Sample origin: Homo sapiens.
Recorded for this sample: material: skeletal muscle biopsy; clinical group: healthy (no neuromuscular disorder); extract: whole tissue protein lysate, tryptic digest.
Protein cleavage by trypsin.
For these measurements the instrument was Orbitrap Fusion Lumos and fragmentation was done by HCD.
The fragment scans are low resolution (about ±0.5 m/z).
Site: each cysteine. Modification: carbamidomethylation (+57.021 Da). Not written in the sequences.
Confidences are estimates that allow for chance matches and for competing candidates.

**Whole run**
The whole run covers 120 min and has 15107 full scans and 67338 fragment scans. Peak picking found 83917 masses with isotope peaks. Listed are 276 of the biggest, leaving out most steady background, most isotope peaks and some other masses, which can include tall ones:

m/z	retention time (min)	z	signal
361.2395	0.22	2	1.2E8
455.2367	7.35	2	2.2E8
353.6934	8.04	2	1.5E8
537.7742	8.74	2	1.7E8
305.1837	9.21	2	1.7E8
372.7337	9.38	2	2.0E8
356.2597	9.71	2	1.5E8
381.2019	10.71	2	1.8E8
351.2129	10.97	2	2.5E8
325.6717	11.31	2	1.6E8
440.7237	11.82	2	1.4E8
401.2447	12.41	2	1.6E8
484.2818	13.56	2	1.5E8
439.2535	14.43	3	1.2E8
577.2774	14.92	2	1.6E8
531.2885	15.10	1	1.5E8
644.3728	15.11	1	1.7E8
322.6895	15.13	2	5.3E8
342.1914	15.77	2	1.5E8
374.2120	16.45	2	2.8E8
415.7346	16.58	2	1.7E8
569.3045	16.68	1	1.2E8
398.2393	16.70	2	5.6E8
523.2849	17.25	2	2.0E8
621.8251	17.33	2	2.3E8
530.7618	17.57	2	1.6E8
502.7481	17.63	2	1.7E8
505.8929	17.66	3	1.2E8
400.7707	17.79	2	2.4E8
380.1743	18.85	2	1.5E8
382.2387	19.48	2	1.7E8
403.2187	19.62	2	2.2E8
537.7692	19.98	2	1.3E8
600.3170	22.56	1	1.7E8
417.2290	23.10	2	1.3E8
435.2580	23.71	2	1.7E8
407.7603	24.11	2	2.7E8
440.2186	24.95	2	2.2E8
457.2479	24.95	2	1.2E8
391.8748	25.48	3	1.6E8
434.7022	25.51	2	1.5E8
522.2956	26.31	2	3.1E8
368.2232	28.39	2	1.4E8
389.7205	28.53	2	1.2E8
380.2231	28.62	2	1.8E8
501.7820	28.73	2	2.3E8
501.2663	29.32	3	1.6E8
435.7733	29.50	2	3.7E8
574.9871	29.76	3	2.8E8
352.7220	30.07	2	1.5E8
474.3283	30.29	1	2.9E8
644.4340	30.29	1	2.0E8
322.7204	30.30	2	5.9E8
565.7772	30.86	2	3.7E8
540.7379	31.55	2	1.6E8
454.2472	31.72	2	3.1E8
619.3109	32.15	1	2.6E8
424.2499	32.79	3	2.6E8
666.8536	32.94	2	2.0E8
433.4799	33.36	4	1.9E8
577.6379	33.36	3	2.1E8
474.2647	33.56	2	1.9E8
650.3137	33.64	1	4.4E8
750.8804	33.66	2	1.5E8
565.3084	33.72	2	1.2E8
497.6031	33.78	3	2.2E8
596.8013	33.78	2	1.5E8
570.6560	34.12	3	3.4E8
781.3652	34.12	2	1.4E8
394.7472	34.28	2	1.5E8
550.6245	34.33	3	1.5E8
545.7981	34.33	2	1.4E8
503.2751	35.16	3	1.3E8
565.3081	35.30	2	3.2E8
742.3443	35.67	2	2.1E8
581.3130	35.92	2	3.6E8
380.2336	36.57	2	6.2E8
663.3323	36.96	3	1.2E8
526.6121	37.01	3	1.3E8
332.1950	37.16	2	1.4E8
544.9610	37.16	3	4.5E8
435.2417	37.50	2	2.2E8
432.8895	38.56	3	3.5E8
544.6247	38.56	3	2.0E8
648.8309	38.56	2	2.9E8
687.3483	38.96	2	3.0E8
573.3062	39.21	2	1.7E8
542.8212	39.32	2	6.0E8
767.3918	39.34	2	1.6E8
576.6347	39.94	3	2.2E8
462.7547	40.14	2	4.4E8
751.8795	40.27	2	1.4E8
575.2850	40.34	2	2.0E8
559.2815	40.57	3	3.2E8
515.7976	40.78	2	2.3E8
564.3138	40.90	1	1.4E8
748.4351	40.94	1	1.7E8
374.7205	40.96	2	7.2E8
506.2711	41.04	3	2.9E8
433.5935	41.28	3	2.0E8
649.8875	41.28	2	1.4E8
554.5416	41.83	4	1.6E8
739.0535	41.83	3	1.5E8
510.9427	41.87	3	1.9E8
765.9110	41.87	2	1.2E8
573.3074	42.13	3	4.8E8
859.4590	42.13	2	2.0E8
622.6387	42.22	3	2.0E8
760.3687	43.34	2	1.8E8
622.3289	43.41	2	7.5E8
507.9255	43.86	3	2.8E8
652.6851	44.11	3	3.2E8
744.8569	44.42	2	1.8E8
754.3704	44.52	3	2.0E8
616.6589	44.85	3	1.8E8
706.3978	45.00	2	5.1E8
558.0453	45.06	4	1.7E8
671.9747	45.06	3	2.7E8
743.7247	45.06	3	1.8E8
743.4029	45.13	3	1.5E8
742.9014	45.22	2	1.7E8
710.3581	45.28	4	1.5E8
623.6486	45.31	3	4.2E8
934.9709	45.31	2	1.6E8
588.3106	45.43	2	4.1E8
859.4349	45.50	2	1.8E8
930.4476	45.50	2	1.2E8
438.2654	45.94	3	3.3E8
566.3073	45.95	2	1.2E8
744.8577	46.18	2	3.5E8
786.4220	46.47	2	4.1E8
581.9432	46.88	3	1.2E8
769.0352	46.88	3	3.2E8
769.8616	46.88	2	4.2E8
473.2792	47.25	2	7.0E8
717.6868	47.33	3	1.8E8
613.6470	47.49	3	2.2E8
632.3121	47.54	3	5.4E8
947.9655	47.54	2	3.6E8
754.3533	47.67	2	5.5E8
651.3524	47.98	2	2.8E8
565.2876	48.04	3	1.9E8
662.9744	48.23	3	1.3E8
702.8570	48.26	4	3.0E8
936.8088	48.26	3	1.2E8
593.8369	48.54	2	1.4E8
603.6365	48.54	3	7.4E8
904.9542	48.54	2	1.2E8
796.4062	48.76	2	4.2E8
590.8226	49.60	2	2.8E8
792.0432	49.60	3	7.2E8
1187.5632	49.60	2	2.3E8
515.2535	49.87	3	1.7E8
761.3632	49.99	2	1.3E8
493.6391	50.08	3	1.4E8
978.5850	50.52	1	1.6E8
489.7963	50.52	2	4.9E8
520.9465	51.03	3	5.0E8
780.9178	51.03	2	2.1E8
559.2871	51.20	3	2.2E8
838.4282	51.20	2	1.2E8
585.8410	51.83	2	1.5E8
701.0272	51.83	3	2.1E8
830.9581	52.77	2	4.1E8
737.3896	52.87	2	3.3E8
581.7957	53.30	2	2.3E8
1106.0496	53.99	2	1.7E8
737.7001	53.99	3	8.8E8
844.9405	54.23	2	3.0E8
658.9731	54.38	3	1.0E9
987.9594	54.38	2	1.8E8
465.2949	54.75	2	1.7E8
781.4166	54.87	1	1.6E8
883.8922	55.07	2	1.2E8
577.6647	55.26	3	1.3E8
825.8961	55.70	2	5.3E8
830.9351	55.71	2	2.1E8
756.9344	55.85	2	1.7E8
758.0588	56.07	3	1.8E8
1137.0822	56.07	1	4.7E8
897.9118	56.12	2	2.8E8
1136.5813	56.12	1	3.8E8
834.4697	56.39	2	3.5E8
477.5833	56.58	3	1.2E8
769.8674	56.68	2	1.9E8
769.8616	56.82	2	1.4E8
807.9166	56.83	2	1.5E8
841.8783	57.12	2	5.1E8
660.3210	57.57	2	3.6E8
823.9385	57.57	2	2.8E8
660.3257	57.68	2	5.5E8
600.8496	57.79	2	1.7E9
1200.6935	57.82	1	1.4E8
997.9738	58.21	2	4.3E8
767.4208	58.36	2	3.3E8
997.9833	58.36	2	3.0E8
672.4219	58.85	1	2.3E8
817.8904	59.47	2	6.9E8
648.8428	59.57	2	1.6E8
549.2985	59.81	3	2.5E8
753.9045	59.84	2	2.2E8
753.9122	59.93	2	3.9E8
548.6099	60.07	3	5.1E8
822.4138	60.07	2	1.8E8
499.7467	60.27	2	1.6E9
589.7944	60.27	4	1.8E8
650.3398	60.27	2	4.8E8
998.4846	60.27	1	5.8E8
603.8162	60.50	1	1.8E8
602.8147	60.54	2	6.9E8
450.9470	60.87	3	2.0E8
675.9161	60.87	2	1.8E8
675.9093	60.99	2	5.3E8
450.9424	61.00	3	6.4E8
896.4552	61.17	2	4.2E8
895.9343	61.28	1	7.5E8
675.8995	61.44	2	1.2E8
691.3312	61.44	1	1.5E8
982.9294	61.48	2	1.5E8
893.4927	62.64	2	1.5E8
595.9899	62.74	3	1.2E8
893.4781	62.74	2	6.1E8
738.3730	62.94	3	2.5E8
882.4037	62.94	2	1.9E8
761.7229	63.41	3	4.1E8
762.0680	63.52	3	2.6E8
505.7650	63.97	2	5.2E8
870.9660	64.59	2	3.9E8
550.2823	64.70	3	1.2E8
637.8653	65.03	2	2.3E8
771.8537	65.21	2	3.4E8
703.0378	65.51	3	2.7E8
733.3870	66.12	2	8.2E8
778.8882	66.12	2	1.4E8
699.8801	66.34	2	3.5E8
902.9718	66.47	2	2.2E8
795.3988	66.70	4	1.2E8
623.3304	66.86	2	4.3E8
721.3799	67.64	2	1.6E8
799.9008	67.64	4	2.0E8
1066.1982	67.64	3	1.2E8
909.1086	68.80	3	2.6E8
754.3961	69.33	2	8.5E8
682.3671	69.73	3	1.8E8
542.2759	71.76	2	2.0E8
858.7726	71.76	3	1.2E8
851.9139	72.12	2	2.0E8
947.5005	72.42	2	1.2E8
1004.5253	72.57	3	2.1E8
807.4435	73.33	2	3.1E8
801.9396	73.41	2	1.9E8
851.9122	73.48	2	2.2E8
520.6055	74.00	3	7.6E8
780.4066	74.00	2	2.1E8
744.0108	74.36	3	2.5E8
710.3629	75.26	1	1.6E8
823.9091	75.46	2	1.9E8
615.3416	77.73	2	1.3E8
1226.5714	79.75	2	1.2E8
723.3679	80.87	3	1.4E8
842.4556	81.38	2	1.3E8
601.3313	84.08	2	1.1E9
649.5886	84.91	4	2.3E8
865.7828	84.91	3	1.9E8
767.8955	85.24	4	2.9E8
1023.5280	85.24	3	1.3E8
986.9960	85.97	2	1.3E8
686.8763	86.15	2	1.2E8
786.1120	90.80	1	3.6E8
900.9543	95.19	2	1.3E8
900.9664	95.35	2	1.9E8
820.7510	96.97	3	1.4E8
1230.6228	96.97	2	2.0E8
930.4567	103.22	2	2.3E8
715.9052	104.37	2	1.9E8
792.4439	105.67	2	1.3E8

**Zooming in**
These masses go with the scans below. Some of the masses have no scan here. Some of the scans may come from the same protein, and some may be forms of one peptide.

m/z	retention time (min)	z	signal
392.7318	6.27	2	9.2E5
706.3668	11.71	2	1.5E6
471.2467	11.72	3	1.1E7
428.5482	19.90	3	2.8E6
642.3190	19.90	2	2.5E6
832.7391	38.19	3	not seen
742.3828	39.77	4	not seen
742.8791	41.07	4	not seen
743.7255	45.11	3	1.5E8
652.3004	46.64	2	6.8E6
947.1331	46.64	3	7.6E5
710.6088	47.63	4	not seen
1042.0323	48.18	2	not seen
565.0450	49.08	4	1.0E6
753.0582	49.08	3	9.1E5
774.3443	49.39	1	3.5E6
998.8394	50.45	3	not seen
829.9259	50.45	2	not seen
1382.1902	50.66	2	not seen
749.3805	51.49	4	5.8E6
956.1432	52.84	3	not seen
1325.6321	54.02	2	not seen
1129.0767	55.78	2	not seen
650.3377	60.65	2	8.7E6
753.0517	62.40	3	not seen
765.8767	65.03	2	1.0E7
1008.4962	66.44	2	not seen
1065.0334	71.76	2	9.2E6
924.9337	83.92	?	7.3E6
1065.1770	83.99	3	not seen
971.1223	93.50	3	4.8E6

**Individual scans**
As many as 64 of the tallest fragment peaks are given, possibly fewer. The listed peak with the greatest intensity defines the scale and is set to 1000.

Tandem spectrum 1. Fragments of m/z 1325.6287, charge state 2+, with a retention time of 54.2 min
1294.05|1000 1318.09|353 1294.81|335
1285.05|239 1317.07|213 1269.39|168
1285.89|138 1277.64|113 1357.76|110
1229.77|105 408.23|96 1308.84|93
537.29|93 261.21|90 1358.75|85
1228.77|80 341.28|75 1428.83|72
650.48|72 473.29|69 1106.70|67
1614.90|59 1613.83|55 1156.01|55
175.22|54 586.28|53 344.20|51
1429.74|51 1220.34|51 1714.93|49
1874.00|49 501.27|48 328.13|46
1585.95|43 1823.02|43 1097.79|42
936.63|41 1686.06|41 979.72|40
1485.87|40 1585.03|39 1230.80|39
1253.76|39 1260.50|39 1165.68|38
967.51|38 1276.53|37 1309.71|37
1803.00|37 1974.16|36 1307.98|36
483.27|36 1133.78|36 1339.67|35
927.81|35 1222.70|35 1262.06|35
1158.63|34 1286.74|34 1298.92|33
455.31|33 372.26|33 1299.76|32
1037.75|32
Labelled peaks: y2 +NK (261.21), y3 +M[Oxidation] (408.23), y4 +E (537.29), y5 +I (650.48), y8 +SAQ (936.63), y9 +T (1037.75), y11 +GA (1165.68), y12 +G (1222.70), y13 +A (1294.05), b3 +ELE (372.26), b4 +E (501.27), b10 (1228.77), b11 +E (1357.76), b12 +A (1428.83), b13 +G (1485.87), b15 +GA (1613.83), b16 +T (1714.93), y17-H2O (1803.00), b4-H2O (483.27), b11-H2O (1339.67), a3 (344.20), a4 (473.29), a5 (586.28), a15 (1585.95), prec-H2O²⁺ (1317.07), b11 M+1 (1358.75), b12 M+1 (1429.74), b15 M+1 (1614.90)
Ranked matches:
1) ELEEISERLEEAGGATSAQIEM[Oxidation]NK | 0.99
Source protein: Myosin-1 (MYH1, P12882) (or a close relative)

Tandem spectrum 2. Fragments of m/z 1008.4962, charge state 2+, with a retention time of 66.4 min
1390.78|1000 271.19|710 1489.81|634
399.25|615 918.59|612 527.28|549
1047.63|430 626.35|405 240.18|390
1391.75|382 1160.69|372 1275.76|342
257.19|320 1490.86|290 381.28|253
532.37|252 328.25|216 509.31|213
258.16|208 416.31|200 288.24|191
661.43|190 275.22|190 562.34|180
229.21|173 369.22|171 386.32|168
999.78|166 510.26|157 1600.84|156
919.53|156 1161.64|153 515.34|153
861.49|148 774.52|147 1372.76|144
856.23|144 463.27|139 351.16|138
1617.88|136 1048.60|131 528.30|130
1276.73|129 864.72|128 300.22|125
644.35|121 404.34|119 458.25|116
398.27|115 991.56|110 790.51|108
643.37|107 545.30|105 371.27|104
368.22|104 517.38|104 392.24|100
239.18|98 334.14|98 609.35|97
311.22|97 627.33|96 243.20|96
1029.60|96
Labelled peaks: y2 +KK (275.22), y3 +E (404.34), y4 +Q (532.37), y5 +E (661.43), y6 +L (774.52), y7 +S (861.49), y8 +G (918.59), y9 +E (1047.63), y10 +L (1160.69), y11 +D (1275.76), y12 +D (1390.78), y13 +V (1489.81), y14 +Q (1617.88), b2 +[Formyl]-LE (271.19), b3 +Q (399.25), b4 +Q (527.28), b5 +V (626.35), y2-H2O (257.19), y3-H2O (386.32), y5-H2O (643.37), y5-NH3 (644.35), y9-H2O (1029.60), y12-H2O (1372.76), y14-NH3 (1600.84), b3-H2O (381.28), b4-H2O (509.31), b5-NH3 (609.35), a2 (243.20), a3 (371.27), y4-NH3 or y9-H2O²⁺ (515.34), prec-H2O²⁺ (999.78), b4 M+1 (528.30), b5 M+1 (627.33), y8 M+1 (919.53), y9 M+1 (1048.60), y10 M+1 (1161.64), y11 M+1 (1276.73), y12 M+1 (1391.75), y13 M+1 (1490.86)
Ranked matches:
1) [Formyl]-LEQQVDDLEGSLEQEKK | 0.85
Source protein: Myosin-1 (MYH1, P12882) (or a close relative)

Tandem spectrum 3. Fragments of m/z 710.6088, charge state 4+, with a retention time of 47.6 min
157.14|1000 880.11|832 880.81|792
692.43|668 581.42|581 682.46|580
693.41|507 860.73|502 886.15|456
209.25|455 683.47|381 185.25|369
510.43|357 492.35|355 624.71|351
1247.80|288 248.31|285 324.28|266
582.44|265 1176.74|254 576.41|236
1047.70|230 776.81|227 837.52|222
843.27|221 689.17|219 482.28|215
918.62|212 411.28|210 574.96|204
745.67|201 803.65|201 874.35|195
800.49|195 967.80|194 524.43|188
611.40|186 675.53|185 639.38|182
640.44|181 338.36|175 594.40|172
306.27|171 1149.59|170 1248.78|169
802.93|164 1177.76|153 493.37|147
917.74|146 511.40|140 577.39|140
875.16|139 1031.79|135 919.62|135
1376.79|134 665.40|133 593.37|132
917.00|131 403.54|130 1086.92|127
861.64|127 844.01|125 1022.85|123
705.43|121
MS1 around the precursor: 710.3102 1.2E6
Labelled peaks: y2 +TK (248.31), y5 +NTL (576.41), y6 +V (675.53), y6²⁺ (338.36), y7 +K (803.65), y8 +D (918.62), y9 +E (1047.70), y9²⁺ (524.43), y10 +E (1176.74), y11 +A (1247.80), y11²⁺ (624.71), y12 +Q[Deamidated] (1376.79), y12²⁺ (689.17), y13²⁺ +L (745.67), y14²⁺ +D (802.93), y15²⁺ +D (860.73), y16²⁺ +L (917.00), y17²⁺ +T (967.80), y18²⁺ +Q (1031.79), y20³⁺ +HQ (776.81), y21³⁺ +A (800.49), y22³⁺ +E (843.27), y23³⁺ +Q (886.15), b2 +AL (185.25), a2 or b3²⁺ (157.14), y8 M+1 (919.62), y10 M+1 (1177.76), y11 M+1 (1248.78)
Ranked matches:
1) ALQEAHQQTLDDLQ[Deamidated]AEEDKVNTLTK | 0.85
Source protein: Myosin-1 (MYH1, P12882) (or a close relative)

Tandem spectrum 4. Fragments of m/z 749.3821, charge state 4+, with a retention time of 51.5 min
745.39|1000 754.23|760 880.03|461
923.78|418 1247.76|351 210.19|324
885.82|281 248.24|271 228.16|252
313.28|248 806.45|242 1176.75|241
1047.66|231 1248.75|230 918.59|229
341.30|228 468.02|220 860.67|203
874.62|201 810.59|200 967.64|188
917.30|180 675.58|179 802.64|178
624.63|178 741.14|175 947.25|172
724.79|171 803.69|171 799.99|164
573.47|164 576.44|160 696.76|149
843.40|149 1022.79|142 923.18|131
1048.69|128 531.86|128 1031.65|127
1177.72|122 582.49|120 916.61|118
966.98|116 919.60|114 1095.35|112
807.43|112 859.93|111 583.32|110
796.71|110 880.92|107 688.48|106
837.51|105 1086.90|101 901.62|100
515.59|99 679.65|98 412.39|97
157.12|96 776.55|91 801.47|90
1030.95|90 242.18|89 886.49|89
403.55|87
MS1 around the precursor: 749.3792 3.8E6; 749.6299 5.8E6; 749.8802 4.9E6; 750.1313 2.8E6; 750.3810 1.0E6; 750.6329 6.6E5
Against scan 3, this peptide measures about 155.09 Da heavier. Recurring here: scan 3's y6, y8, y9, y10, y11, y11²⁺, y14²⁺ and y23³⁺.
Labelled peaks: y2 +TK (248.24), y5 +NTL (576.44), y6 +V (675.58), y8 +DK (918.59), y9 +E (1047.66), y10 +E (1176.75), y11 +A (1247.76), y11²⁺ (624.63), y14²⁺ +DLQ (802.64), y15²⁺ +D (859.93), y17²⁺ +TL (966.98), y19²⁺ +QQ (1095.35), y23³⁺ (885.82), b1 +[Formyl]-K (157.12), b2 +A (228.16), b3 +L (341.30), b7 (806.45), b8²⁺ +Q (468.02), b9²⁺ +Q (531.86), b10²⁺ +T (582.49), b13²⁺ +LDD (754.23), b14²⁺ +L (810.59), b15²⁺ +Q (874.62), b2-H2O (210.19), a3 (313.28), y8-NH3 or b16-NH3²⁺ (901.62), b7 M+1 (807.43), y8 M+1 (919.60), y9 M+1 (1048.69), y10 M+1 (1177.72)
Ranked matches:
1) [Formyl]-KALQEAHQQTLDDLQAEEDKVNTLTK | 0.90
Source protein: Myosin-1 (MYH1, P12882) (or a close relative)

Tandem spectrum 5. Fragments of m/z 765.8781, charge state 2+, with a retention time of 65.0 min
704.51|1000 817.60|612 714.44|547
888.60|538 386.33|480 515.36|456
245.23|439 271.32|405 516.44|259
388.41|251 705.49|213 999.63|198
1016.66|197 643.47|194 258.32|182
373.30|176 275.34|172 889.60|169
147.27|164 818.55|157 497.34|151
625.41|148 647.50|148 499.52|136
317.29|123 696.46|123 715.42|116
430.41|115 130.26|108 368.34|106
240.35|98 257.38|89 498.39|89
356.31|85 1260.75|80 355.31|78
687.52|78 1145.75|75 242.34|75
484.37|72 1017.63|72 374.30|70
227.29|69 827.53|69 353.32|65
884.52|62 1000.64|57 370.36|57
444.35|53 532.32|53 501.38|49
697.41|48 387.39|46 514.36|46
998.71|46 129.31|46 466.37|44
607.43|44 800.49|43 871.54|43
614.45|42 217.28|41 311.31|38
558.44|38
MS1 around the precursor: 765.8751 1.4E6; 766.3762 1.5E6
Labelled peaks: y1 +K (147.27), y2 +Q (275.34), y3 +L (388.41), y4 +Q (516.44), y5 +M (647.50), y6 +G (704.51), y7 +L (817.60), y8 +A (888.60), y9 +Q (1016.66), y10 +E (1145.75), y11 +D (1260.75), b2 +[Formyl]-IE (271.32), b3 +D (386.33), b4 +E (515.36), b5 +Q (643.47), b6 +A (714.44), b7 +L (827.53), b8 +G (884.52), y1-H2O (129.31), y1-NH3 (130.26), y2-H2O (257.38), y2-NH3 (258.32), y3-H2O (370.36), y4-NH3 (499.52), y6-NH3 (687.52), y7-NH3 (800.49), y8-NH3 (871.54), y9-NH3 (999.63), b3-H2O (368.34), b4-H2O (497.34), b5-H2O (625.41), b6-H2O (696.46), b3 M+1 (387.39), y6 M+1 (705.49), b6 M+1 (715.42), y7 M+1 (818.55), y8 M+1 (889.60), y9-NH3 M+1 (1000.64), y9 M+1 (1017.63)
Ranked matches:
1) [Formyl]-IEDEQALGMQLQK | 0.85
Source protein: Myosin-1 (MYH1, P12882)

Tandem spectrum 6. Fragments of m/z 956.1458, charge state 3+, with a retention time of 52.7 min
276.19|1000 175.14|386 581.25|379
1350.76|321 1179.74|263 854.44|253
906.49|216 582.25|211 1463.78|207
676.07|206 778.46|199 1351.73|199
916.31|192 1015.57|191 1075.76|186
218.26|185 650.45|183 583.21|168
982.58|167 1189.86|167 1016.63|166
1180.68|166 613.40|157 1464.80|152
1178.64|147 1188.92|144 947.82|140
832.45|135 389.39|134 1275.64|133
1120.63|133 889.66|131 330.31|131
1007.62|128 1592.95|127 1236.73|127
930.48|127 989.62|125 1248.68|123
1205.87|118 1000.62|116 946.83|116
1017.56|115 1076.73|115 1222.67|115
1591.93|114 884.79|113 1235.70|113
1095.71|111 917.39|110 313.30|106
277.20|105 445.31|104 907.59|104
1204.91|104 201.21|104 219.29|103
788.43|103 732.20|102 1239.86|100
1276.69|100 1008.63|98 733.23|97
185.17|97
Labelled peaks: y1 +K[Formyl] (175.14), y2 +T (276.19), y3 +L (389.39), y9 (1075.76), y11 +AE (1275.64), y16²⁺ (930.48), b2 +AL (185.17), b3 +Q (313.30), b6 +EAH (650.45), b7 +Q (778.46), b8 +Q (906.49), b9 +T (1007.62), b10 +L (1120.63), b11 +D (1235.70), b12 +D (1350.76), b12²⁺ (676.07), b13 +L (1463.78), b14 +Q (1591.93), b22²⁺ (1239.86), b9-H2O (989.62), b8 M+1 (907.59), b9 M+1 (1008.63), y9 M+1 (1076.73), y11 M+1 (1276.69), b12 M+1 (1351.73), b13 M+1 (1464.80), b14 M+1 (1592.95)
Ranked matches:
1) ALQEAHQQTLDDLQAEEDKVNTLTK[Formyl] | 0.65
2) ALQEAHQQTLDDLQAEEDKVNTLT[Formyl]K | 0.15
3) ALQEAHQQTLDDLQAEEDK[Formyl]VNTLTK | 0.10
Source protein: Myosin-1 (MYH1, P12882) (or a close relative)

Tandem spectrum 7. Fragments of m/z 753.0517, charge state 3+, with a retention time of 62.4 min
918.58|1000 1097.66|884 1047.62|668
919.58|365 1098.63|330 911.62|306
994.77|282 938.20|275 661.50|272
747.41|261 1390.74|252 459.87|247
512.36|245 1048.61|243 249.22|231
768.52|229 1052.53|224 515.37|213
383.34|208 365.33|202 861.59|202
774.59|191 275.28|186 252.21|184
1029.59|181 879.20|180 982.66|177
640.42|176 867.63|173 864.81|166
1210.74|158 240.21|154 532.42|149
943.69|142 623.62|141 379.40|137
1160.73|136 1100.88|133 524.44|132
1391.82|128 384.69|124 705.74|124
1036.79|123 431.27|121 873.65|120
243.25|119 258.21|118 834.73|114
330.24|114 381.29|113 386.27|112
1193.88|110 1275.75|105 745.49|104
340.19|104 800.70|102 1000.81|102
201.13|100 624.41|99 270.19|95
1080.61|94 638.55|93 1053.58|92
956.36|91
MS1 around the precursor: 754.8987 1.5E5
Relative to scan 2, this peptide measures about 241.16 Da heavier. Shared peaks include that scan's y5, y6, y7, y8, y9, y10, y11 and y12. Moved by the same mass: that scan's b2 to 512.36 (b4 here), b3 to 640.42 (b5 here), b4 to 768.52 (b6 here), b5 to 867.63 (b7 here).
Labelled peaks: y2 +KK (275.28), y4 +QE (532.42), y5 +E (661.50), y6 +L (774.59), y7 +S (861.59), y7²⁺ (431.27), y8 +G (918.58), y8²⁺ (459.87), y9 +E (1047.62), y9²⁺ (524.44), y10 +L (1160.73), y11 +D (1275.75), y11²⁺ (638.55), y12 +D (1390.74), y13²⁺ +V (745.49), y15²⁺ +QQ (873.65), y16²⁺ +E (938.20), y17²⁺ +L (994.77), b2 +[Formyl]-IK (270.19), b3 +L (383.34), b4 +E (512.36), b5 +Q (640.42), b6 +Q (768.52), b7 +V (867.63), b8 +D (982.66), b9 +D (1097.66), b10 +L (1210.74), y9-H2O (1029.59), b2-H2O (252.21), b3-H2O (365.33), y4-NH3 or y9-H2O²⁺ (515.37), prec-H2O³⁺ (747.41), y8 M+1 (919.58), y9 M+1 (1048.61), b9 M+1 (1098.63), y12 M+1 (1391.82)
Ranked matches:
1) [Formyl]-IKLEQQVDDLEGSLEQEKK | 0.85
Source protein: Myosin-1 (MYH1, P12882) (or a close relative)

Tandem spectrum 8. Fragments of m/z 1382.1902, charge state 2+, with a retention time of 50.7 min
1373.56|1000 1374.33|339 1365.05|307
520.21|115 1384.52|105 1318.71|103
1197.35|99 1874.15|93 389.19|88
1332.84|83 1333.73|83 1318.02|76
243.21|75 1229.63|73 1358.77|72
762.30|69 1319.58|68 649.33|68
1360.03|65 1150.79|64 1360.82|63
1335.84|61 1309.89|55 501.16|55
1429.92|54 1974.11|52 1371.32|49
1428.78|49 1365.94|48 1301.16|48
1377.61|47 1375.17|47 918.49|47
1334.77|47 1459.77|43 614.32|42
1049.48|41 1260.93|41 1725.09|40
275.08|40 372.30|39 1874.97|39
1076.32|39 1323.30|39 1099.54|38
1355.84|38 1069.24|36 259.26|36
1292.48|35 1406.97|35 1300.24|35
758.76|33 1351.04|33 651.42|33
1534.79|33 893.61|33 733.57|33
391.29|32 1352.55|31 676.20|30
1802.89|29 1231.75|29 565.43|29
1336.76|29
Labelled peaks: y2 +KK (275.08), y3 +N (389.19), y4 +M (520.21), y5 +E (649.33), y6 +I (762.30), y15 (1534.79), b2 +EL (243.21), b4 +EE (501.16), b5 +I (614.32), b9 (1099.54), b12 +EEA (1428.78), prec-NH3²⁺ (1373.56), b12 M+1 (1429.92)
Ranked matches:
1) ELEEISERLEEAGGATSAQIEMNKK via the M+1 peak | 0.80
2) ELEEISERLEEAGGATSAQ[Deamidated]IEMNKK | 0.20
Source protein: Myosin-1 (MYH1, P12882) (or a close relative)

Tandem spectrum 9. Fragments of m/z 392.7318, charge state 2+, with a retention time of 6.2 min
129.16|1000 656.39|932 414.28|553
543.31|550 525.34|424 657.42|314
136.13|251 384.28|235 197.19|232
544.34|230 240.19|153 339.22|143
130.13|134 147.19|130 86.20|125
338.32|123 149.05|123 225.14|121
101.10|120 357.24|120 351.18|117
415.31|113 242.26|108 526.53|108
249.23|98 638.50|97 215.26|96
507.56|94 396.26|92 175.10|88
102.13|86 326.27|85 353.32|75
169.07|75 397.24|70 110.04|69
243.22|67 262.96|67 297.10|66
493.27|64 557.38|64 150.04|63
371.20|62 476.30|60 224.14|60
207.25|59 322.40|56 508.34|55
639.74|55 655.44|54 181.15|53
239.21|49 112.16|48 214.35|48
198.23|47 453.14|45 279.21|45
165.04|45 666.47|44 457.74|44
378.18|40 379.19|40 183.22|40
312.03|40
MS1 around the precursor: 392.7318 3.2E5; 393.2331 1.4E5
Labelled peaks: y1 +K (147.19), y3 +D[Dehydrated]L (357.24), y4 +G (414.28), y5 +E (543.31), y6 +L (656.39), b2 +KL (242.26), b3 +E (371.20), b5 +GD[Dehydrated] (525.34), y1-H2O (129.16), y3-H2O (339.22), y4-H2O (396.26), b2-H2O (224.14), b2-NH3 (225.14), b3-H2O (353.32), a1 (101.10), imm(L/I) (86.20), y4 M+1 (415.31), b5 M+1 (526.53), y5 M+1 (544.34), y6 M+1 (657.42)
Ranked matches:
1) KLEGD[Dehydrated]LK | 0.55
2) KLEGD[Dehydrated]IK | 0.15
3) KIEGD[Dehydrated]LK | 0.15
Source protein: Myosin-1 (MYH1, P12882) (or a close relative)

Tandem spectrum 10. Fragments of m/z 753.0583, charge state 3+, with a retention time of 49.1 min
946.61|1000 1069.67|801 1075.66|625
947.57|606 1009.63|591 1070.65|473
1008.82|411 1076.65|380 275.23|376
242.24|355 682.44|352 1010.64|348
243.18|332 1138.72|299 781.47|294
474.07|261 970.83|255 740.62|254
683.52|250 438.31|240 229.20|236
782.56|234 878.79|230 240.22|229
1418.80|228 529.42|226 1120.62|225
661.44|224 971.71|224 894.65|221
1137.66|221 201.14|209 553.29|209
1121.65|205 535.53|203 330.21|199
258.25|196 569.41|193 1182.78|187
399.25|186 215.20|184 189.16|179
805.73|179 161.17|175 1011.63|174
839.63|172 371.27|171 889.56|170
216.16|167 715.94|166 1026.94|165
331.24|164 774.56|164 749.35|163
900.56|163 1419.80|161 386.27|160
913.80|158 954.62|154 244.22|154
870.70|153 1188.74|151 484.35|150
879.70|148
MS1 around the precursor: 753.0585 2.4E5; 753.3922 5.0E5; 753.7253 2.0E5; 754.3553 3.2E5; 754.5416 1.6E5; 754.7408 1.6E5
Same precursor as scan 7, but 13 min earlier. A modification may sit on another residue here, which would move the fragments between the two sites. The peaks in common include that scan's y2, y5 and y6.
Labelled peaks: y2 +KK (275.23), y5 +EQE (661.44), y6 +L (774.56), y7 +S[Formyl] (889.56), y8 +G (946.61), y9 +E (1075.66), y10 +L (1188.74), y12 +DD (1418.80), y17²⁺ (1008.82), b2 +IK (242.24), b4 +LE (484.35), b6 +QQ (740.62), b7 +V (839.63), b8 +D (954.62), b9 +D (1069.67), b9²⁺ (535.53), b10 +L (1182.78), y2-NH3 (258.25), y9-H2O²⁺ (529.42), y8 M+1 (947.57), b9 M+1 (1070.65), y9 M+1 (1076.65), y12 M+1 (1419.80)
Ranked matches:
1) IKLEQQVDDLEGS[Formyl]LEQEKK | 0.90
Source protein: Myosin-1 (MYH1, P12882) (or a close relative)

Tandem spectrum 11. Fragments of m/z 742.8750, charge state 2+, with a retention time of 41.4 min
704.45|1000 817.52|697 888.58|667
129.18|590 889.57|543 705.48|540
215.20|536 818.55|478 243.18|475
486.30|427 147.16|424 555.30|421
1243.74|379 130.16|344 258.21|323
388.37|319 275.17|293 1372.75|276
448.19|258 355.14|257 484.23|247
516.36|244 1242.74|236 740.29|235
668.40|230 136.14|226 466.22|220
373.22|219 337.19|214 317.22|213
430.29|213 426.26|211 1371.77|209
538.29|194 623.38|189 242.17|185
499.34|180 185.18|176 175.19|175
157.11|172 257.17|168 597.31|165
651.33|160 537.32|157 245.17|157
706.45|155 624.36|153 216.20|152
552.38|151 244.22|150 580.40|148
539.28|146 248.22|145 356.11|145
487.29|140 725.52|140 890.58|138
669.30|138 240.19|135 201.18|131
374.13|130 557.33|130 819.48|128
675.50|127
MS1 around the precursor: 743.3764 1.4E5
Relative to scan 5, this peptide measures about 46.01 Da lighter. The peaks in common include that scan's y1, y2, y3, y4, y6, y7 and y8. Shifted by that mass: scan 5's b5 to 597.31, b6 to 668.40.
Labelled peaks: y1 +K (147.16), y2 +Q (275.17), y3 +L (388.37), y4 +Q (516.36), y6 +GM (704.45), y7 +L (817.52), y8 +A (888.58), y11 +D[Dehydrated]EQ (1242.74), y12 +E (1371.77), b2 +IE (243.18), b5 +D[Dehydrated]EQ (597.31), b6 +A (668.40), y1-H2O (129.18), y2-H2O (257.17), y2-NH3 (258.21), y4-NH3 (499.34), b5-NH3 (580.40), b6-NH3 (651.33), a2 (215.20), y6 M+1 (705.48)
Ranked matches:
1) IED[Dehydrated]EQALGMQLQK | 0.65
2) IEDE[Dehydrated]QALGMQLQK | 0.20
Source protein: Myosin-1 (MYH1, P12882)

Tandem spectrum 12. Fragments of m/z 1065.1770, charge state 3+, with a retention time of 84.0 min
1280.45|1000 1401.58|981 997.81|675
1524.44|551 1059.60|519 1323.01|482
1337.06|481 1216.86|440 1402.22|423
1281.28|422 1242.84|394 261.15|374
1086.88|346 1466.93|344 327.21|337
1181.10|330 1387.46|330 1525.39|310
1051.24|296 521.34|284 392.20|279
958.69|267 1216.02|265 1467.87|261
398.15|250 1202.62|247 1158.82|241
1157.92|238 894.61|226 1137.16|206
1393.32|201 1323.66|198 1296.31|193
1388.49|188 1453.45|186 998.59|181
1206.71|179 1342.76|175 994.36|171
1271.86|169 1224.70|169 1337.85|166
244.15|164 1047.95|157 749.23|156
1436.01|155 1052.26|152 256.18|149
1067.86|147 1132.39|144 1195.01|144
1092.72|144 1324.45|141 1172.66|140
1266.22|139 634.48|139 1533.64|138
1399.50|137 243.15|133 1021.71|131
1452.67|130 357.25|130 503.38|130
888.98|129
Labelled peaks: no ion series assigned
Ranked matches: no peptide assigned

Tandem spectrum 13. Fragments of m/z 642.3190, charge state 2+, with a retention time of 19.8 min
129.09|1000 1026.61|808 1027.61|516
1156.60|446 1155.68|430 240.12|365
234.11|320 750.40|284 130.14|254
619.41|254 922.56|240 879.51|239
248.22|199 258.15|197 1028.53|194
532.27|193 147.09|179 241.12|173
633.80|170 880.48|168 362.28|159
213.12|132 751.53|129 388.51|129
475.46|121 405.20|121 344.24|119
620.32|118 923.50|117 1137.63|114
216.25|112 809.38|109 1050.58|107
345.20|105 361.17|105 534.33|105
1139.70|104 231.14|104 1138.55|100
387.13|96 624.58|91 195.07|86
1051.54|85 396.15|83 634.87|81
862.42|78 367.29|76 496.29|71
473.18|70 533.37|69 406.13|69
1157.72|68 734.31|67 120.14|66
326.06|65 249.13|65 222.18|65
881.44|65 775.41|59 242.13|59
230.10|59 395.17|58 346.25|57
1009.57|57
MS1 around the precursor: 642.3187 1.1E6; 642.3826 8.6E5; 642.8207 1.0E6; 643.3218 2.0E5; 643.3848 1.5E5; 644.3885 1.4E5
Labelled peaks: y1 +K (147.09), y2 +S (234.11), y3 +Q (362.28), y4 +L (475.46), y5 +G (532.27), y6 +S (619.41), y7 +M (750.40), y8 +E (879.51), y9 +F (1026.61), y10 +E (1155.68), b2 +KE (258.15), b3 +F (405.20), b4 +E (534.33), b7 +MSG (809.38), b8 +L (922.56), b9 +Q (1050.58), b10 +S (1137.63), y1-H2O (129.09), y2-H2O (216.25), y3-H2O (344.24), y8-NH3 (862.42), y9-NH3 (1009.57), b2-H2O (240.12), b3-H2O (387.13), b6-H2O (734.31), a2 (230.10), imm(F) (120.14), y5 M+1 (533.37), y6 M+1 (620.32), y7 M+1 (751.53), y8 M+1 (880.48), b8 M+1 (923.50), y9 M+1 (1027.61), b9 M+1 (1051.54), b10 M+1 (1138.55)
Ranked matches:
1) KEFEMSGLQSK | 0.99
Source protein: Myosin-1 (MYH1, P12882)

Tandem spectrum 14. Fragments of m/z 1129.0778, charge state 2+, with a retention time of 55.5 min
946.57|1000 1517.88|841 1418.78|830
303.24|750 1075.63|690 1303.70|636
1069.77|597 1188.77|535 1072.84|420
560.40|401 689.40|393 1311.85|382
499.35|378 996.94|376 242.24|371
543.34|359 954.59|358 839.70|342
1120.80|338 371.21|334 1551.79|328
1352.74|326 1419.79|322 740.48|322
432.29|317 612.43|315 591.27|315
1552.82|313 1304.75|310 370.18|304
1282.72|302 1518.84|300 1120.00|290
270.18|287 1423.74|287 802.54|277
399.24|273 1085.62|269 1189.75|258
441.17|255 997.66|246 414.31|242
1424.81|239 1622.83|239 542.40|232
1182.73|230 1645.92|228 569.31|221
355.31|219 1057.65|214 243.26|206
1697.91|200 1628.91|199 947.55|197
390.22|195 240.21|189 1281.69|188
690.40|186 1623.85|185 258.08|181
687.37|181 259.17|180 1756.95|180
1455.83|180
Same neutral mass as scan 10, at another charge, but 6 min later. A modification may sit on another residue here, which would move the fragments between the two sites. Shared peaks include that scan's b7, b8, b9, b10, y8, y9, y10 and y12.
Labelled peaks: y2 +K[Formyl]K (303.24), y3 +E (432.29), y4 +Q (560.40), y5 +E (689.40), y6 +L (802.54), y8 +GS (946.57), y9 +E (1075.63), y10 +L (1188.77), y11 +D (1303.70), y12 +D (1418.78), y13 +V (1517.88), y14 +Q (1645.92), y18²⁺ (1072.84), b2 +IK (242.24), b3 +L (355.31), b5 +EQ (612.43), b6 +Q (740.48), b7 +V (839.70), b8 +D (954.59), b9 +D (1069.77), b10 +L (1182.73), b11 +E (1311.85), b13 +GS (1455.83), b15 +LE (1697.91), y3-H2O (414.31), y4-H2O (542.40), y4-NH3 (543.34), y9-H2O (1057.65), y14-NH3 (1628.91), y15-NH3 (1756.95), prec-H2O²⁺ (1120.00), y5 M+1 (690.40), y8 M+1 (947.55), y10 M+1 (1189.75), y11 M+1 (1304.75), y12 M+1 (1419.79), y13 M+1 (1518.84)
Ranked matches:
1) IKLEQQVDDLEGSLEQEK[Formyl]K | 0.90
Source protein: Myosin-1 (MYH1, P12882) (or a close relative)

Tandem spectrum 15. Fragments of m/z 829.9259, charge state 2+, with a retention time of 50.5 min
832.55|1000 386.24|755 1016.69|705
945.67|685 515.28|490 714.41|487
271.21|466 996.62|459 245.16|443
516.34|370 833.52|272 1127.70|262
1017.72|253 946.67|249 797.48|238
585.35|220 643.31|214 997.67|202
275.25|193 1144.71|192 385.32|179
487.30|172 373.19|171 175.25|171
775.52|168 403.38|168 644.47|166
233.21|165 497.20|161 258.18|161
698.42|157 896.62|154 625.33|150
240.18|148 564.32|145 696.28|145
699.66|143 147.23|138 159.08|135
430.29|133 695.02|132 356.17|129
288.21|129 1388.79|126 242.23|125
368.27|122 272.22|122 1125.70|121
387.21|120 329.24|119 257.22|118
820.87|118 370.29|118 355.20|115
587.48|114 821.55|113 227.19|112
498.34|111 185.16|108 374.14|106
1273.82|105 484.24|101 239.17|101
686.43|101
Relative to scan 5, this peptide measures about 128.10 Da heavier. Recurring here: that scan's b2, b3, b4, b5, b6 and y1. Moved by the same mass: that scan's y2 to 403.38 (y3 here), y4 to 644.47 (y5 here), y5 to 775.52 (y6 here), y6 to 832.55 (y7 here), y7 to 945.67 (y8 here).
Labelled peaks: y1 +K (147.23), y2 +K (275.25), y3 +Q (403.38), y5 +QL (644.47), y6 +M (775.52), y7 +G (832.55), y8 +L (945.67), y9 +A (1016.69), y10 +Q (1144.71), y11 +E (1273.82), y12 +D (1388.79), y12²⁺ (695.02), b2 +[Formyl]-IE (271.21), b3 +D (386.24), b4 +E (515.28), b5 +Q (643.31), b6 +A (714.41), y2-H2O (257.22), y3-H2O (385.32), y10-NH3 (1127.70), b3-H2O (368.27), b4-H2O (497.20), b5-H2O (625.33), b6-H2O (696.28), a4 (487.30), prec-H2O²⁺ (820.87), b3 M+1 (387.21), y7 M+1 (833.52), y8 M+1 (946.67), y9 M+1 (1017.72)
Ranked matches:
1) [Formyl]-IEDEQALGMQLQKK | 0.85
Source protein: Myosin-1 (MYH1, P12882)

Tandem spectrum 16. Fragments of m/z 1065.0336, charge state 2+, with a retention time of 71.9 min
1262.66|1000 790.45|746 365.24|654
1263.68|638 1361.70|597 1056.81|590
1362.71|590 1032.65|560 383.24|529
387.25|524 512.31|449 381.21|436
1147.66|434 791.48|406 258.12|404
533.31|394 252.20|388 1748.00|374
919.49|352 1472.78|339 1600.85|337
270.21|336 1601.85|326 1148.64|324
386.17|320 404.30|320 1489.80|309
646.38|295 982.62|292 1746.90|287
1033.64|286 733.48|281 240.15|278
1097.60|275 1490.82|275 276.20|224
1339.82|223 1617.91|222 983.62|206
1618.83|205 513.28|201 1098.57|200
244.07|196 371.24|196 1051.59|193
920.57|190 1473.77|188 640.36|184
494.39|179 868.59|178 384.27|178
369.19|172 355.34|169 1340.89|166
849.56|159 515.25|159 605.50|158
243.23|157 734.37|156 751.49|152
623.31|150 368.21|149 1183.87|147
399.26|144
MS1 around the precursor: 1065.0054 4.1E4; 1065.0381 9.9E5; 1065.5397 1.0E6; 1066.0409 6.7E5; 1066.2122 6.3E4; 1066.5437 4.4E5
Against scan 7, this peptide measures about 128.08 Da lighter. Recurring here: that scan's b2, b3, b4, b5, b8 and b9. Moved by the same mass: scan 7's y4 to 404.30 (y3 here), y5 to 533.31 (y4 here), y6 to 646.38 (y5 here), y7 to 733.48 (y6 here), y8 to 790.45 (y7 here).
Labelled peaks: y2 +EK (276.20), y3 +Q (404.30), y4 +E (533.31), y5 +L (646.38), y6 +S (733.48), y7 +G (790.45), y8 +E (919.49), y9 +L (1032.65), y10 +D (1147.66), y11 +D (1262.66), y12 +V (1361.70), y13 +Q (1489.80), y14 +Q (1617.91), y15 +E (1746.90), b2 +[Formyl]-IK (270.21), b3 +L (383.24), b4 +E (512.31), b5 +Q (640.36), b8 +QVD (982.62), b9 +D (1097.60), b11 +LE (1339.82), y3-NH3 (387.25), y4-H2O (515.25), b2-H2O (252.20), b3-H2O (365.24), b4-H2O (494.39), b5-NH3 (623.31), b6-NH3 (751.49), b7-H2O (849.56), a3 (355.34), b3 M+1 (384.27), b4 M+1 (513.28), y6 M+1 (734.37), y7 M+1 (791.48), y8 M+1 (920.57), b8 M+1 (983.62), y9 M+1 (1033.64), b9 M+1 (1098.57), y10 M+1 (1148.64), y11 M+1 (1263.68), b11 M+1 (1340.89), y12 M+1 (1362.71), y13 M+1 (1490.82), y14 M+1 (1618.83), y15 M+1 (1748.00)
Ranked matches:
1) [Formyl]-IKLEQQVDDLEGSLEQEK | 0.80
2) IK[Formyl]LEQQVDDLEGSLEQEK | 0.10
Source protein: Myosin-1 (MYH1, P12882) (or a close relative)

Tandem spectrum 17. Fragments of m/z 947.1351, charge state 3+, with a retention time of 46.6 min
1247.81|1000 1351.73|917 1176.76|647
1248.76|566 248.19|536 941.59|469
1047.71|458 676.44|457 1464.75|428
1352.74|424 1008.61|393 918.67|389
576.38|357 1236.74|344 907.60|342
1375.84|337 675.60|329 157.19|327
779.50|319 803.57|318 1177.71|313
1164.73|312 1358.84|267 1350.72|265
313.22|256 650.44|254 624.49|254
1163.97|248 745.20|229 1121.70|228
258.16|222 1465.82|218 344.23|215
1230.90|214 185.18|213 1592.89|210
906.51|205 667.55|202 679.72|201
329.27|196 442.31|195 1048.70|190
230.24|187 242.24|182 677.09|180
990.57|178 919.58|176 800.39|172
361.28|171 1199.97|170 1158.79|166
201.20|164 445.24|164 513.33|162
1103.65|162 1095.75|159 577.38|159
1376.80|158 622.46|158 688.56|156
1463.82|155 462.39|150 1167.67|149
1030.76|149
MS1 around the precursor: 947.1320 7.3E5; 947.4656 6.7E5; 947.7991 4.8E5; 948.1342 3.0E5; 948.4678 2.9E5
The same neutral mass as scan 3, in a different charge state. A modification may sit on another residue here, which would move the fragments between the two sites. The peaks in common include that scan's y7, y8, y9, y10, y11, y11²⁺, y13²⁺ and y21³⁺.
Labelled peaks: y2 +TK (248.19), y3 +L (361.28), y4 +T (462.39), y5 +N (576.38), y6 +V (675.60), y7 +K (803.57), y8 +D (918.67), y9 +E (1047.71), y10 +E (1176.76), y11 +A (1247.81), y11²⁺ (624.49), y12 +Q (1375.84), y12²⁺ (688.56), y13²⁺ +L (745.20), y19²⁺ (1095.75), y21²⁺ +AH (1199.97), y21³⁺ (800.39), b2 +AL (185.18), b3 +Q (313.22), b4 +E (442.31), b5 +A (513.33), b6 +H (650.44), b7 +Q[Deamidated] (779.50), b8 +Q (907.60), b9 +T (1008.61), b10 +L (1121.70), b11 +D (1236.74), b12 +D (1351.73), b12²⁺ (676.44), b13 +L (1464.75), b14 +Q (1592.89), y2-H2O (230.24), y10-H2O (1158.79), y12-NH3 (1358.84), b9-H2O (990.57), b10-H2O (1103.65), b12-H2O²⁺ (667.55), a2 (157.19), a6 (622.46), prec-H2O³⁺ (941.59), y5 M+1 (577.38), y8 M+1 (919.58), y9 M+1 (1048.70), y10 M+1 (1177.71), y11 M+1 (1248.76), b12 M+1 (1352.74), y12 M+1 (1376.80), b13 M+1 (1465.82)
Ranked matches:
1) ALQEAHQ[Deamidated]QTLDDLQAEEDKVNTLTK | 0.90
2) ALQEAHQQ[Deamidated]TLDDLQAEEDKVNTLTK | 0.10
Source protein: Myosin-1 (MYH1, P12882) (or a close relative)

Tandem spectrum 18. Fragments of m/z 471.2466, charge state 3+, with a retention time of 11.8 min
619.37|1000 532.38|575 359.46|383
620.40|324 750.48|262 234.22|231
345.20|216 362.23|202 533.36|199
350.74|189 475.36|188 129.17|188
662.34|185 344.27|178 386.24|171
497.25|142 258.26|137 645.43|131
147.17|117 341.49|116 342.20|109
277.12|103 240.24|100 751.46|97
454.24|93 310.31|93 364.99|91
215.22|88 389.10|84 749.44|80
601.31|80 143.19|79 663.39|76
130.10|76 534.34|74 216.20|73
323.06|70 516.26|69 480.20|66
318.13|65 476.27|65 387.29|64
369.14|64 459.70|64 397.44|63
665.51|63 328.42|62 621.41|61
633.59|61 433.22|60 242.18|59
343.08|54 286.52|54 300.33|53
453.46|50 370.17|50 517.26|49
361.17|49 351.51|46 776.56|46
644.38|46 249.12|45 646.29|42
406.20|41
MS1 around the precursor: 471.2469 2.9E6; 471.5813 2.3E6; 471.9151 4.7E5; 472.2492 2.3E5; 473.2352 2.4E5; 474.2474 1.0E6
Relative to scan 13, this peptide measures about 128.09 Da heavier. Shared peaks include that scan's y1, y2, y3, y4, y5, y6 and y7. Shifted by that mass: that scan's b2 to 386.24 (b3 here), b4 to 662.34 (b5 here).
Labelled peaks: y1 +K (147.17), y2 +S (234.22), y3 +Q (362.23), y4 +L (475.36), y5 +G (532.38), y6 +S (619.37), y6²⁺ (310.31), y7 +M (750.48), b3 +KKE (386.24), b5 +FE (662.34), b6²⁺ +M (397.44), y3-H2O (344.27), b2-NH3 (240.24), b5-H2O (644.38), b5-NH3 (645.43), y1-H2O or b2²⁺ (129.17), b3 M+1 (387.29), y4 M+1 (476.27), y6 M+1 (620.40), b5-NH3 M+1 (646.29), b5 M+1 (663.39), y7 M+1 (751.46)
Ranked matches:
1) KKEFEMSGLQSK | 0.99
Source protein: Myosin-1 (MYH1, P12882)

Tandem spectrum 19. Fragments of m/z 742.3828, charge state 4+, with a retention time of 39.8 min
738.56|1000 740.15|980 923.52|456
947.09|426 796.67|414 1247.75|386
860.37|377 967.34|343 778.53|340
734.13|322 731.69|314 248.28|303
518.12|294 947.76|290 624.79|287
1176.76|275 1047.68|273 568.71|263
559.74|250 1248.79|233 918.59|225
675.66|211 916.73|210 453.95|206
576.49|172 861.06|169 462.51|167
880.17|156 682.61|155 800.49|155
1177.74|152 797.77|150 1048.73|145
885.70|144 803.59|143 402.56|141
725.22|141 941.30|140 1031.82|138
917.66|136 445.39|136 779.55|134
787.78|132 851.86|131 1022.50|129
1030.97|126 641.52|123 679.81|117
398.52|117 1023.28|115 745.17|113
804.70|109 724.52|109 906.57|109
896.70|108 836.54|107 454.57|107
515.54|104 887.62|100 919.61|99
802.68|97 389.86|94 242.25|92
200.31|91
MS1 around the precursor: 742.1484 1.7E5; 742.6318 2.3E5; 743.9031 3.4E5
Against scan 4, this peptide measures about 28.00 Da lighter. Shared peaks include that scan's y2, y5, y8, y9, y10, y11, y14²⁺ and y17²⁺. Moved by the same mass, divided by the ion's charge: scan 4's b2 to 200.31, b7 to 778.53, b8²⁺ to 453.95, b9²⁺ to 518.12, b13²⁺ to 740.15.
Labelled peaks: y2 +TK (248.28), y4 +TL (462.51), y5 +N (576.49), y7 +KV (803.59), y7²⁺ (402.56), y8 +D (918.59), y9 +E (1047.68), y10 +E (1176.76), y11 +A (1247.75), y13²⁺ +LQ (745.17), y14²⁺ +D (802.68), y16²⁺ +LD (916.73), y17²⁺ +T (967.34), y24³⁺ (923.52), y25³⁺ +A (947.09), b2 +KA (200.31), b6 (641.52), b7 +H (778.53), b7²⁺ (389.86), b8 +Q (906.57), b8²⁺ (453.95), b9²⁺ +Q (518.12), b12²⁺ +TLD (682.61), b13²⁺ +D (740.15), b14²⁺ +L (796.67), y4-NH3 (445.39), y15²⁺ or b15²⁺ (860.37), b7 M+1 (779.55), y8 M+1 (919.61), y9 M+1 (1048.73), y10 M+1 (1177.74)
Ranked matches:
1) KALQEAHQQTLDDLQAEEDKVNTLTK | 0.99
Source protein: Myosin-1 (MYH1, P12882) (or a close relative)

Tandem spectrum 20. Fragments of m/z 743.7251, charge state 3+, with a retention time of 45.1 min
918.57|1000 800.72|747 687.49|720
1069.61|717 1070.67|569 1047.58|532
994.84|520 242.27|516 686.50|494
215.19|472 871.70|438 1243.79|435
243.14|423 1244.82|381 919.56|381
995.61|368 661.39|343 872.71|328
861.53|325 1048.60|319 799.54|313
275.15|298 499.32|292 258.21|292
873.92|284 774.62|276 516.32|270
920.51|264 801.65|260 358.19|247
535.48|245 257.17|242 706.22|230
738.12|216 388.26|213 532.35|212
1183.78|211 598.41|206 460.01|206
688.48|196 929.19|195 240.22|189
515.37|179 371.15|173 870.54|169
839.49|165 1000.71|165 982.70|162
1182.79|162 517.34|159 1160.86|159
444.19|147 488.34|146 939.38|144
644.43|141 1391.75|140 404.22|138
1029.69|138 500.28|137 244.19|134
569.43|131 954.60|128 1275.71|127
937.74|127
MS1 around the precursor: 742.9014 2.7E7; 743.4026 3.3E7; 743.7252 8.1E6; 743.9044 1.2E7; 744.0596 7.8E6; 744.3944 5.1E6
Against scan 7, the neutral mass is about 27.98 Da lighter. Shared peaks include that scan's y5, y6, y7, y8, y8²⁺, y9, y11 and y17²⁺. Moved by the same mass: that scan's b2 to 242.27, b7 to 839.49, b8 to 954.60, b9 to 1069.61, b10 to 1182.79.
Labelled peaks: y2 +KK (275.15), y3 +E (404.22), y4 +Q (532.35), y5 +E (661.39), y6 +L (774.62), y7 +S (861.53), y8 +G (918.57), y8²⁺ (460.01), y9 +E (1047.58), y11 +DL (1275.71), y17²⁺ (994.84), y18³⁺ +K (706.22), b2 +IK (242.27), b7 (839.49), b8 +D (954.60), b9 +D (1069.61), b9²⁺ (535.48), b10 +L (1182.79), y2-H2O (257.17), y2-NH3 (258.21), y5-NH3 (644.43), y16-H2O²⁺ (929.19), y4-NH3 or y9-H2O²⁺ (515.37), prec-H2O³⁺ (738.12), y8 M+1 (919.56), y9 M+1 (1048.60), b9 M+1 (1070.67)
Ranked matches:
1) IKLEQQVDDLEGSLEQEKK | 0.99
Source protein: Myosin-1 (MYH1, P12882) (or a close relative)

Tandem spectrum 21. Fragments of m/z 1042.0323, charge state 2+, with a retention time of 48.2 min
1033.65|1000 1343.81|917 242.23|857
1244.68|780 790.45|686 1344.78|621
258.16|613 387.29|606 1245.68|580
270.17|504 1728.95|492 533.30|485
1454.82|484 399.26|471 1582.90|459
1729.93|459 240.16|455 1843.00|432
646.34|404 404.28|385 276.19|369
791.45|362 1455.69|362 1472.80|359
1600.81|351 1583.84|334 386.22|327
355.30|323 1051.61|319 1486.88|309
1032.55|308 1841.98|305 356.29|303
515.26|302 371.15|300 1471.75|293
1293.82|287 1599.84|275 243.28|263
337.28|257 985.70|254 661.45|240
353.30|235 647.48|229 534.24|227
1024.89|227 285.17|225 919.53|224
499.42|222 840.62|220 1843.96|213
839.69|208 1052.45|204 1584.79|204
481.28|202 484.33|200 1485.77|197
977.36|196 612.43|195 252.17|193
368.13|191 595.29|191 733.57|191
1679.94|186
Labelled peaks: y2 +EK (276.19), y3 +Q (404.28), y4 +E (533.30), y5 +L (646.34), y6 +S (733.57), y7 +G (790.45), y8 +E (919.53), y9 +L (1032.55), y11 +DD[Dehydrated] (1244.68), y12 +V (1343.81), y13 +Q (1471.75), y14 +Q (1599.84), y15 +E (1728.95), y16 +L (1841.98), y17²⁺ +K (985.70), b2 +IK (242.23), b3 +L (355.30), b4 +E (484.33), b5 +Q (612.43), b7 +QV (839.69), b9 +DD[Dehydrated] (1051.61), b11 +LE (1293.82), b15 (1679.94), b15²⁺ (840.62), b3-H2O (337.28), b5-NH3 (595.29), y4 M+1 (534.24), y7 M+1 (791.45), b9 M+1 (1052.45), y11 M+1 (1245.68), y12 M+1 (1344.78), y15 M+1 (1729.93)
Ranked matches:
1) IKLEQQVDD[Dehydrated]LEGSLEQEK | 0.45
2) IKLEQQVD[Dehydrated]DLEGSLEQEK | 0.45
Source protein: Myosin-1 (MYH1, P12882) (or a close relative)

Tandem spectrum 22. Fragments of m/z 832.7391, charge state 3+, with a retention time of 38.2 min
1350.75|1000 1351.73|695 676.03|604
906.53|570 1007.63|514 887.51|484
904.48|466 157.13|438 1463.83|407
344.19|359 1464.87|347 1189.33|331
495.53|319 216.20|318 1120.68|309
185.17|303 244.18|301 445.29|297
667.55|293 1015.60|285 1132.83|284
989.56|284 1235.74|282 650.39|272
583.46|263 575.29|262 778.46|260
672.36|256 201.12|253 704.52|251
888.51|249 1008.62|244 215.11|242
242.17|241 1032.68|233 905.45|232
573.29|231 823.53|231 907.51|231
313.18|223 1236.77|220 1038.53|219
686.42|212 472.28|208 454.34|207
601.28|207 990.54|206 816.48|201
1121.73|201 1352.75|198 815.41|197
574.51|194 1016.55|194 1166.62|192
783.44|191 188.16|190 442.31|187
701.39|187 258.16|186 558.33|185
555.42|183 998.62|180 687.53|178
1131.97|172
Compared with scan 17, the neutral mass is about 343.19 Da lighter. Recurring here: scan 17's b2, b3, b4, b6 and b12²⁺. Moved by the same mass: that scan's b10 to 778.46 (b7 here).
Labelled peaks: b2 +AL (185.17), b3 +Q (313.18), b4 +E (442.31), b6 +AH (650.39), b7 +Q (778.46), b8 +Q (906.53), b9 +T (1007.63), b10 +L (1120.68), b11 +D (1235.74), b12 +D (1350.75), b12²⁺ (676.03), b13 +L (1463.83), b21²⁺ (1189.33), y2-H2O (216.20), y5-H2O (558.33), y7-H2O (816.48), y9-H2O (1015.60), b9-H2O (989.56), a2 (157.13), b16-H2O²⁺ or y8-H2O (887.51), b8 M+1 (907.51), b9 M+1 (1008.62), b10 M+1 (1121.73), b11 M+1 (1236.77), b12 M+1 (1351.73), b13 M+1 (1464.87)
Ranked matches:
1) ALQEAHQQTLDDLQAEEDKVNT | 0.99
Source protein: Myosin-1 (MYH1, P12882) (or a close relative)

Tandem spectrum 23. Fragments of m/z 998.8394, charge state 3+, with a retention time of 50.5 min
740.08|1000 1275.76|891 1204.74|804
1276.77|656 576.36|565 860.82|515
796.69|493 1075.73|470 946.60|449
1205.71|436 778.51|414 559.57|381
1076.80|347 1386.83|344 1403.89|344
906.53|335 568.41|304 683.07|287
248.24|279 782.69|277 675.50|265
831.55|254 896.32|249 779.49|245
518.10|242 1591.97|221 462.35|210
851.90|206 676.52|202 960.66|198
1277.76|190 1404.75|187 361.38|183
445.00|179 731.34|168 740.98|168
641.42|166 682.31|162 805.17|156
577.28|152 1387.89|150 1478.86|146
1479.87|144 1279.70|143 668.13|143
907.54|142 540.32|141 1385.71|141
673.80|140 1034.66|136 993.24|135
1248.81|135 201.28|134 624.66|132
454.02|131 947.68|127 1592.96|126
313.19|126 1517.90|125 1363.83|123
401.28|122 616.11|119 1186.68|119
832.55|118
Same neutral mass as scan 4, in a different charge state. A modification may sit on another residue here, which would move the fragments between the two sites. The peaks in common include scan 4's y2, y5 and y6.
Labelled peaks: y2 +TK (248.24), y3 +L (361.38), y4 +T (462.35), y5 +N (576.36), y6 +V (675.50), y7 +K[Formyl] (831.55), y8 +D (946.60), y9 +E (1075.73), y10 +E (1204.74), y11 +A (1275.76), y12 +Q (1403.89), b3 +KAL (313.19), b6 +QEA (641.42), b7 +H (778.51), b8 +Q (906.53), b8²⁺ (454.02), b9 +Q (1034.66), b9²⁺ (518.10), b10²⁺ +T (568.41), b11 +L (1248.81), b12 +D (1363.83), b13 +D (1478.86), b13²⁺ (740.08), b14 +L (1591.97), b14²⁺ (796.69), b15²⁺ +Q (860.82), b16²⁺ +A (896.32), b17²⁺ +E (960.66), y10-H2O (1186.68), y12-H2O (1385.71), prec-H2O³⁺ (993.24), y5 M+1 (577.28), b7 M+1 (779.49), y7 M+1 (832.55), b8 M+1 (907.54), y8 M+1 (947.68), y9 M+1 (1076.80), y10 M+1 (1205.71), y11 M+1 (1276.77), y12 M+1 (1404.75), b13 M+1 (1479.87), b14 M+1 (1592.96)
Ranked matches:
1) KALQEAHQQTLDDLQAEEDK[Formyl]VNTLTK | 0.90
Source protein: Myosin-1 (MYH1, P12882) (or a close relative)

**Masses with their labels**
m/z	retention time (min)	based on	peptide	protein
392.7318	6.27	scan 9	KLEGD[Dehydrated]LK (I or L uncertain)	MYH1 (or a close relative)
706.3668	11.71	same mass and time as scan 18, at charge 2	KKEFEMSGLQSK	MYH1
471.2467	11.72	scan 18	KKEFEMSGLQSK	MYH1
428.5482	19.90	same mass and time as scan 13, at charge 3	KEFEMSGLQSK	MYH1
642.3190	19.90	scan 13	KEFEMSGLQSK	MYH1
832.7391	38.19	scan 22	ALQEAHQQTLDDLQAEEDKVNT	MYH1 (or a close relative)
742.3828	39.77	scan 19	KALQEAHQQTLDDLQAEEDKVNTLTK	MYH1 (or a close relative)
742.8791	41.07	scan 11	IED[Dehydrated]EQALGMQLQK (site uncertain)	MYH1
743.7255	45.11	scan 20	IKLEQQVDDLEGSLEQEKK	MYH1 (or a close relative)
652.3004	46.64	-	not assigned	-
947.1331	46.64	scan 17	ALQEAHQ[Deamidated]QTLDDLQAEEDKVNTLTK (site uncertain)	MYH1 (or a close relative)
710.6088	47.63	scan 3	ALQEAHQQTLDDLQ[Deamidated]AEEDKVNTLTK	MYH1 (or a close relative)
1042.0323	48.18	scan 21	IKLEQQVDD[Dehydrated]LEGSLEQEK (site uncertain)	MYH1 (or a close relative)
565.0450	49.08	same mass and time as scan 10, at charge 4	IKLEQQVDDLEGS[Formyl]LEQEKK	MYH1 (or a close relative)
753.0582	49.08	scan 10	IKLEQQVDDLEGS[Formyl]LEQEKK	MYH1 (or a close relative)
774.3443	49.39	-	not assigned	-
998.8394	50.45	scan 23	KALQEAHQQTLDDLQAEEDK[Formyl]VNTLTK	MYH1 (or a close relative)
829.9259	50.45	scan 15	[Formyl]-IEDEQALGMQLQKK	MYH1
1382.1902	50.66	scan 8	ELEEISERLEEAGGATSAQIEMNKK via the M+1 peak (uncertain)	MYH1 (or a close relative)
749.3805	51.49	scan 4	[Formyl]-KALQEAHQQTLDDLQAEEDKVNTLTK	MYH1 (or a close relative)
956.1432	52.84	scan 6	ALQEAHQQTLDDLQAEEDKVNTLTK[Formyl] (site uncertain)	MYH1 (or a close relative)
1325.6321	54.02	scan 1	ELEEISERLEEAGGATSAQIEM[Oxidation]NK	MYH1 (or a close relative)
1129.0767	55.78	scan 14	IKLEQQVDDLEGSLEQEK[Formyl]K	MYH1 (or a close relative)
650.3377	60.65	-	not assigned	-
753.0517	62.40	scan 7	[Formyl]-IKLEQQVDDLEGSLEQEKK	MYH1 (or a close relative)
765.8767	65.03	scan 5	[Formyl]-IEDEQALGMQLQK	MYH1
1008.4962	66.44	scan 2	[Formyl]-LEQQVDDLEGSLEQEKK	MYH1 (or a close relative)
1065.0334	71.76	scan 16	[Formyl]-IKLEQQVDDLEGSLEQEK (site uncertain)	MYH1 (or a close relative)
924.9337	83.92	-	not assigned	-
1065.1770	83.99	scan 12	not assigned	-
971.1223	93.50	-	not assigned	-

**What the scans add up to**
- Scans 1, 2, 3, 4, 5, 6, 7, 8, 9, 10, 11, 13, 14, 15, 16, 17, 18, 19, 20, 21, 22 and 23: 13 peptides of Myosin-1 (MYH1, P12882). These scans cover residues 1001-1026, 1029-1047, 1058-1064, 1086-1111 and 1146-1170 of its 1939 residues. 9 of the peptides could also come from a close relative.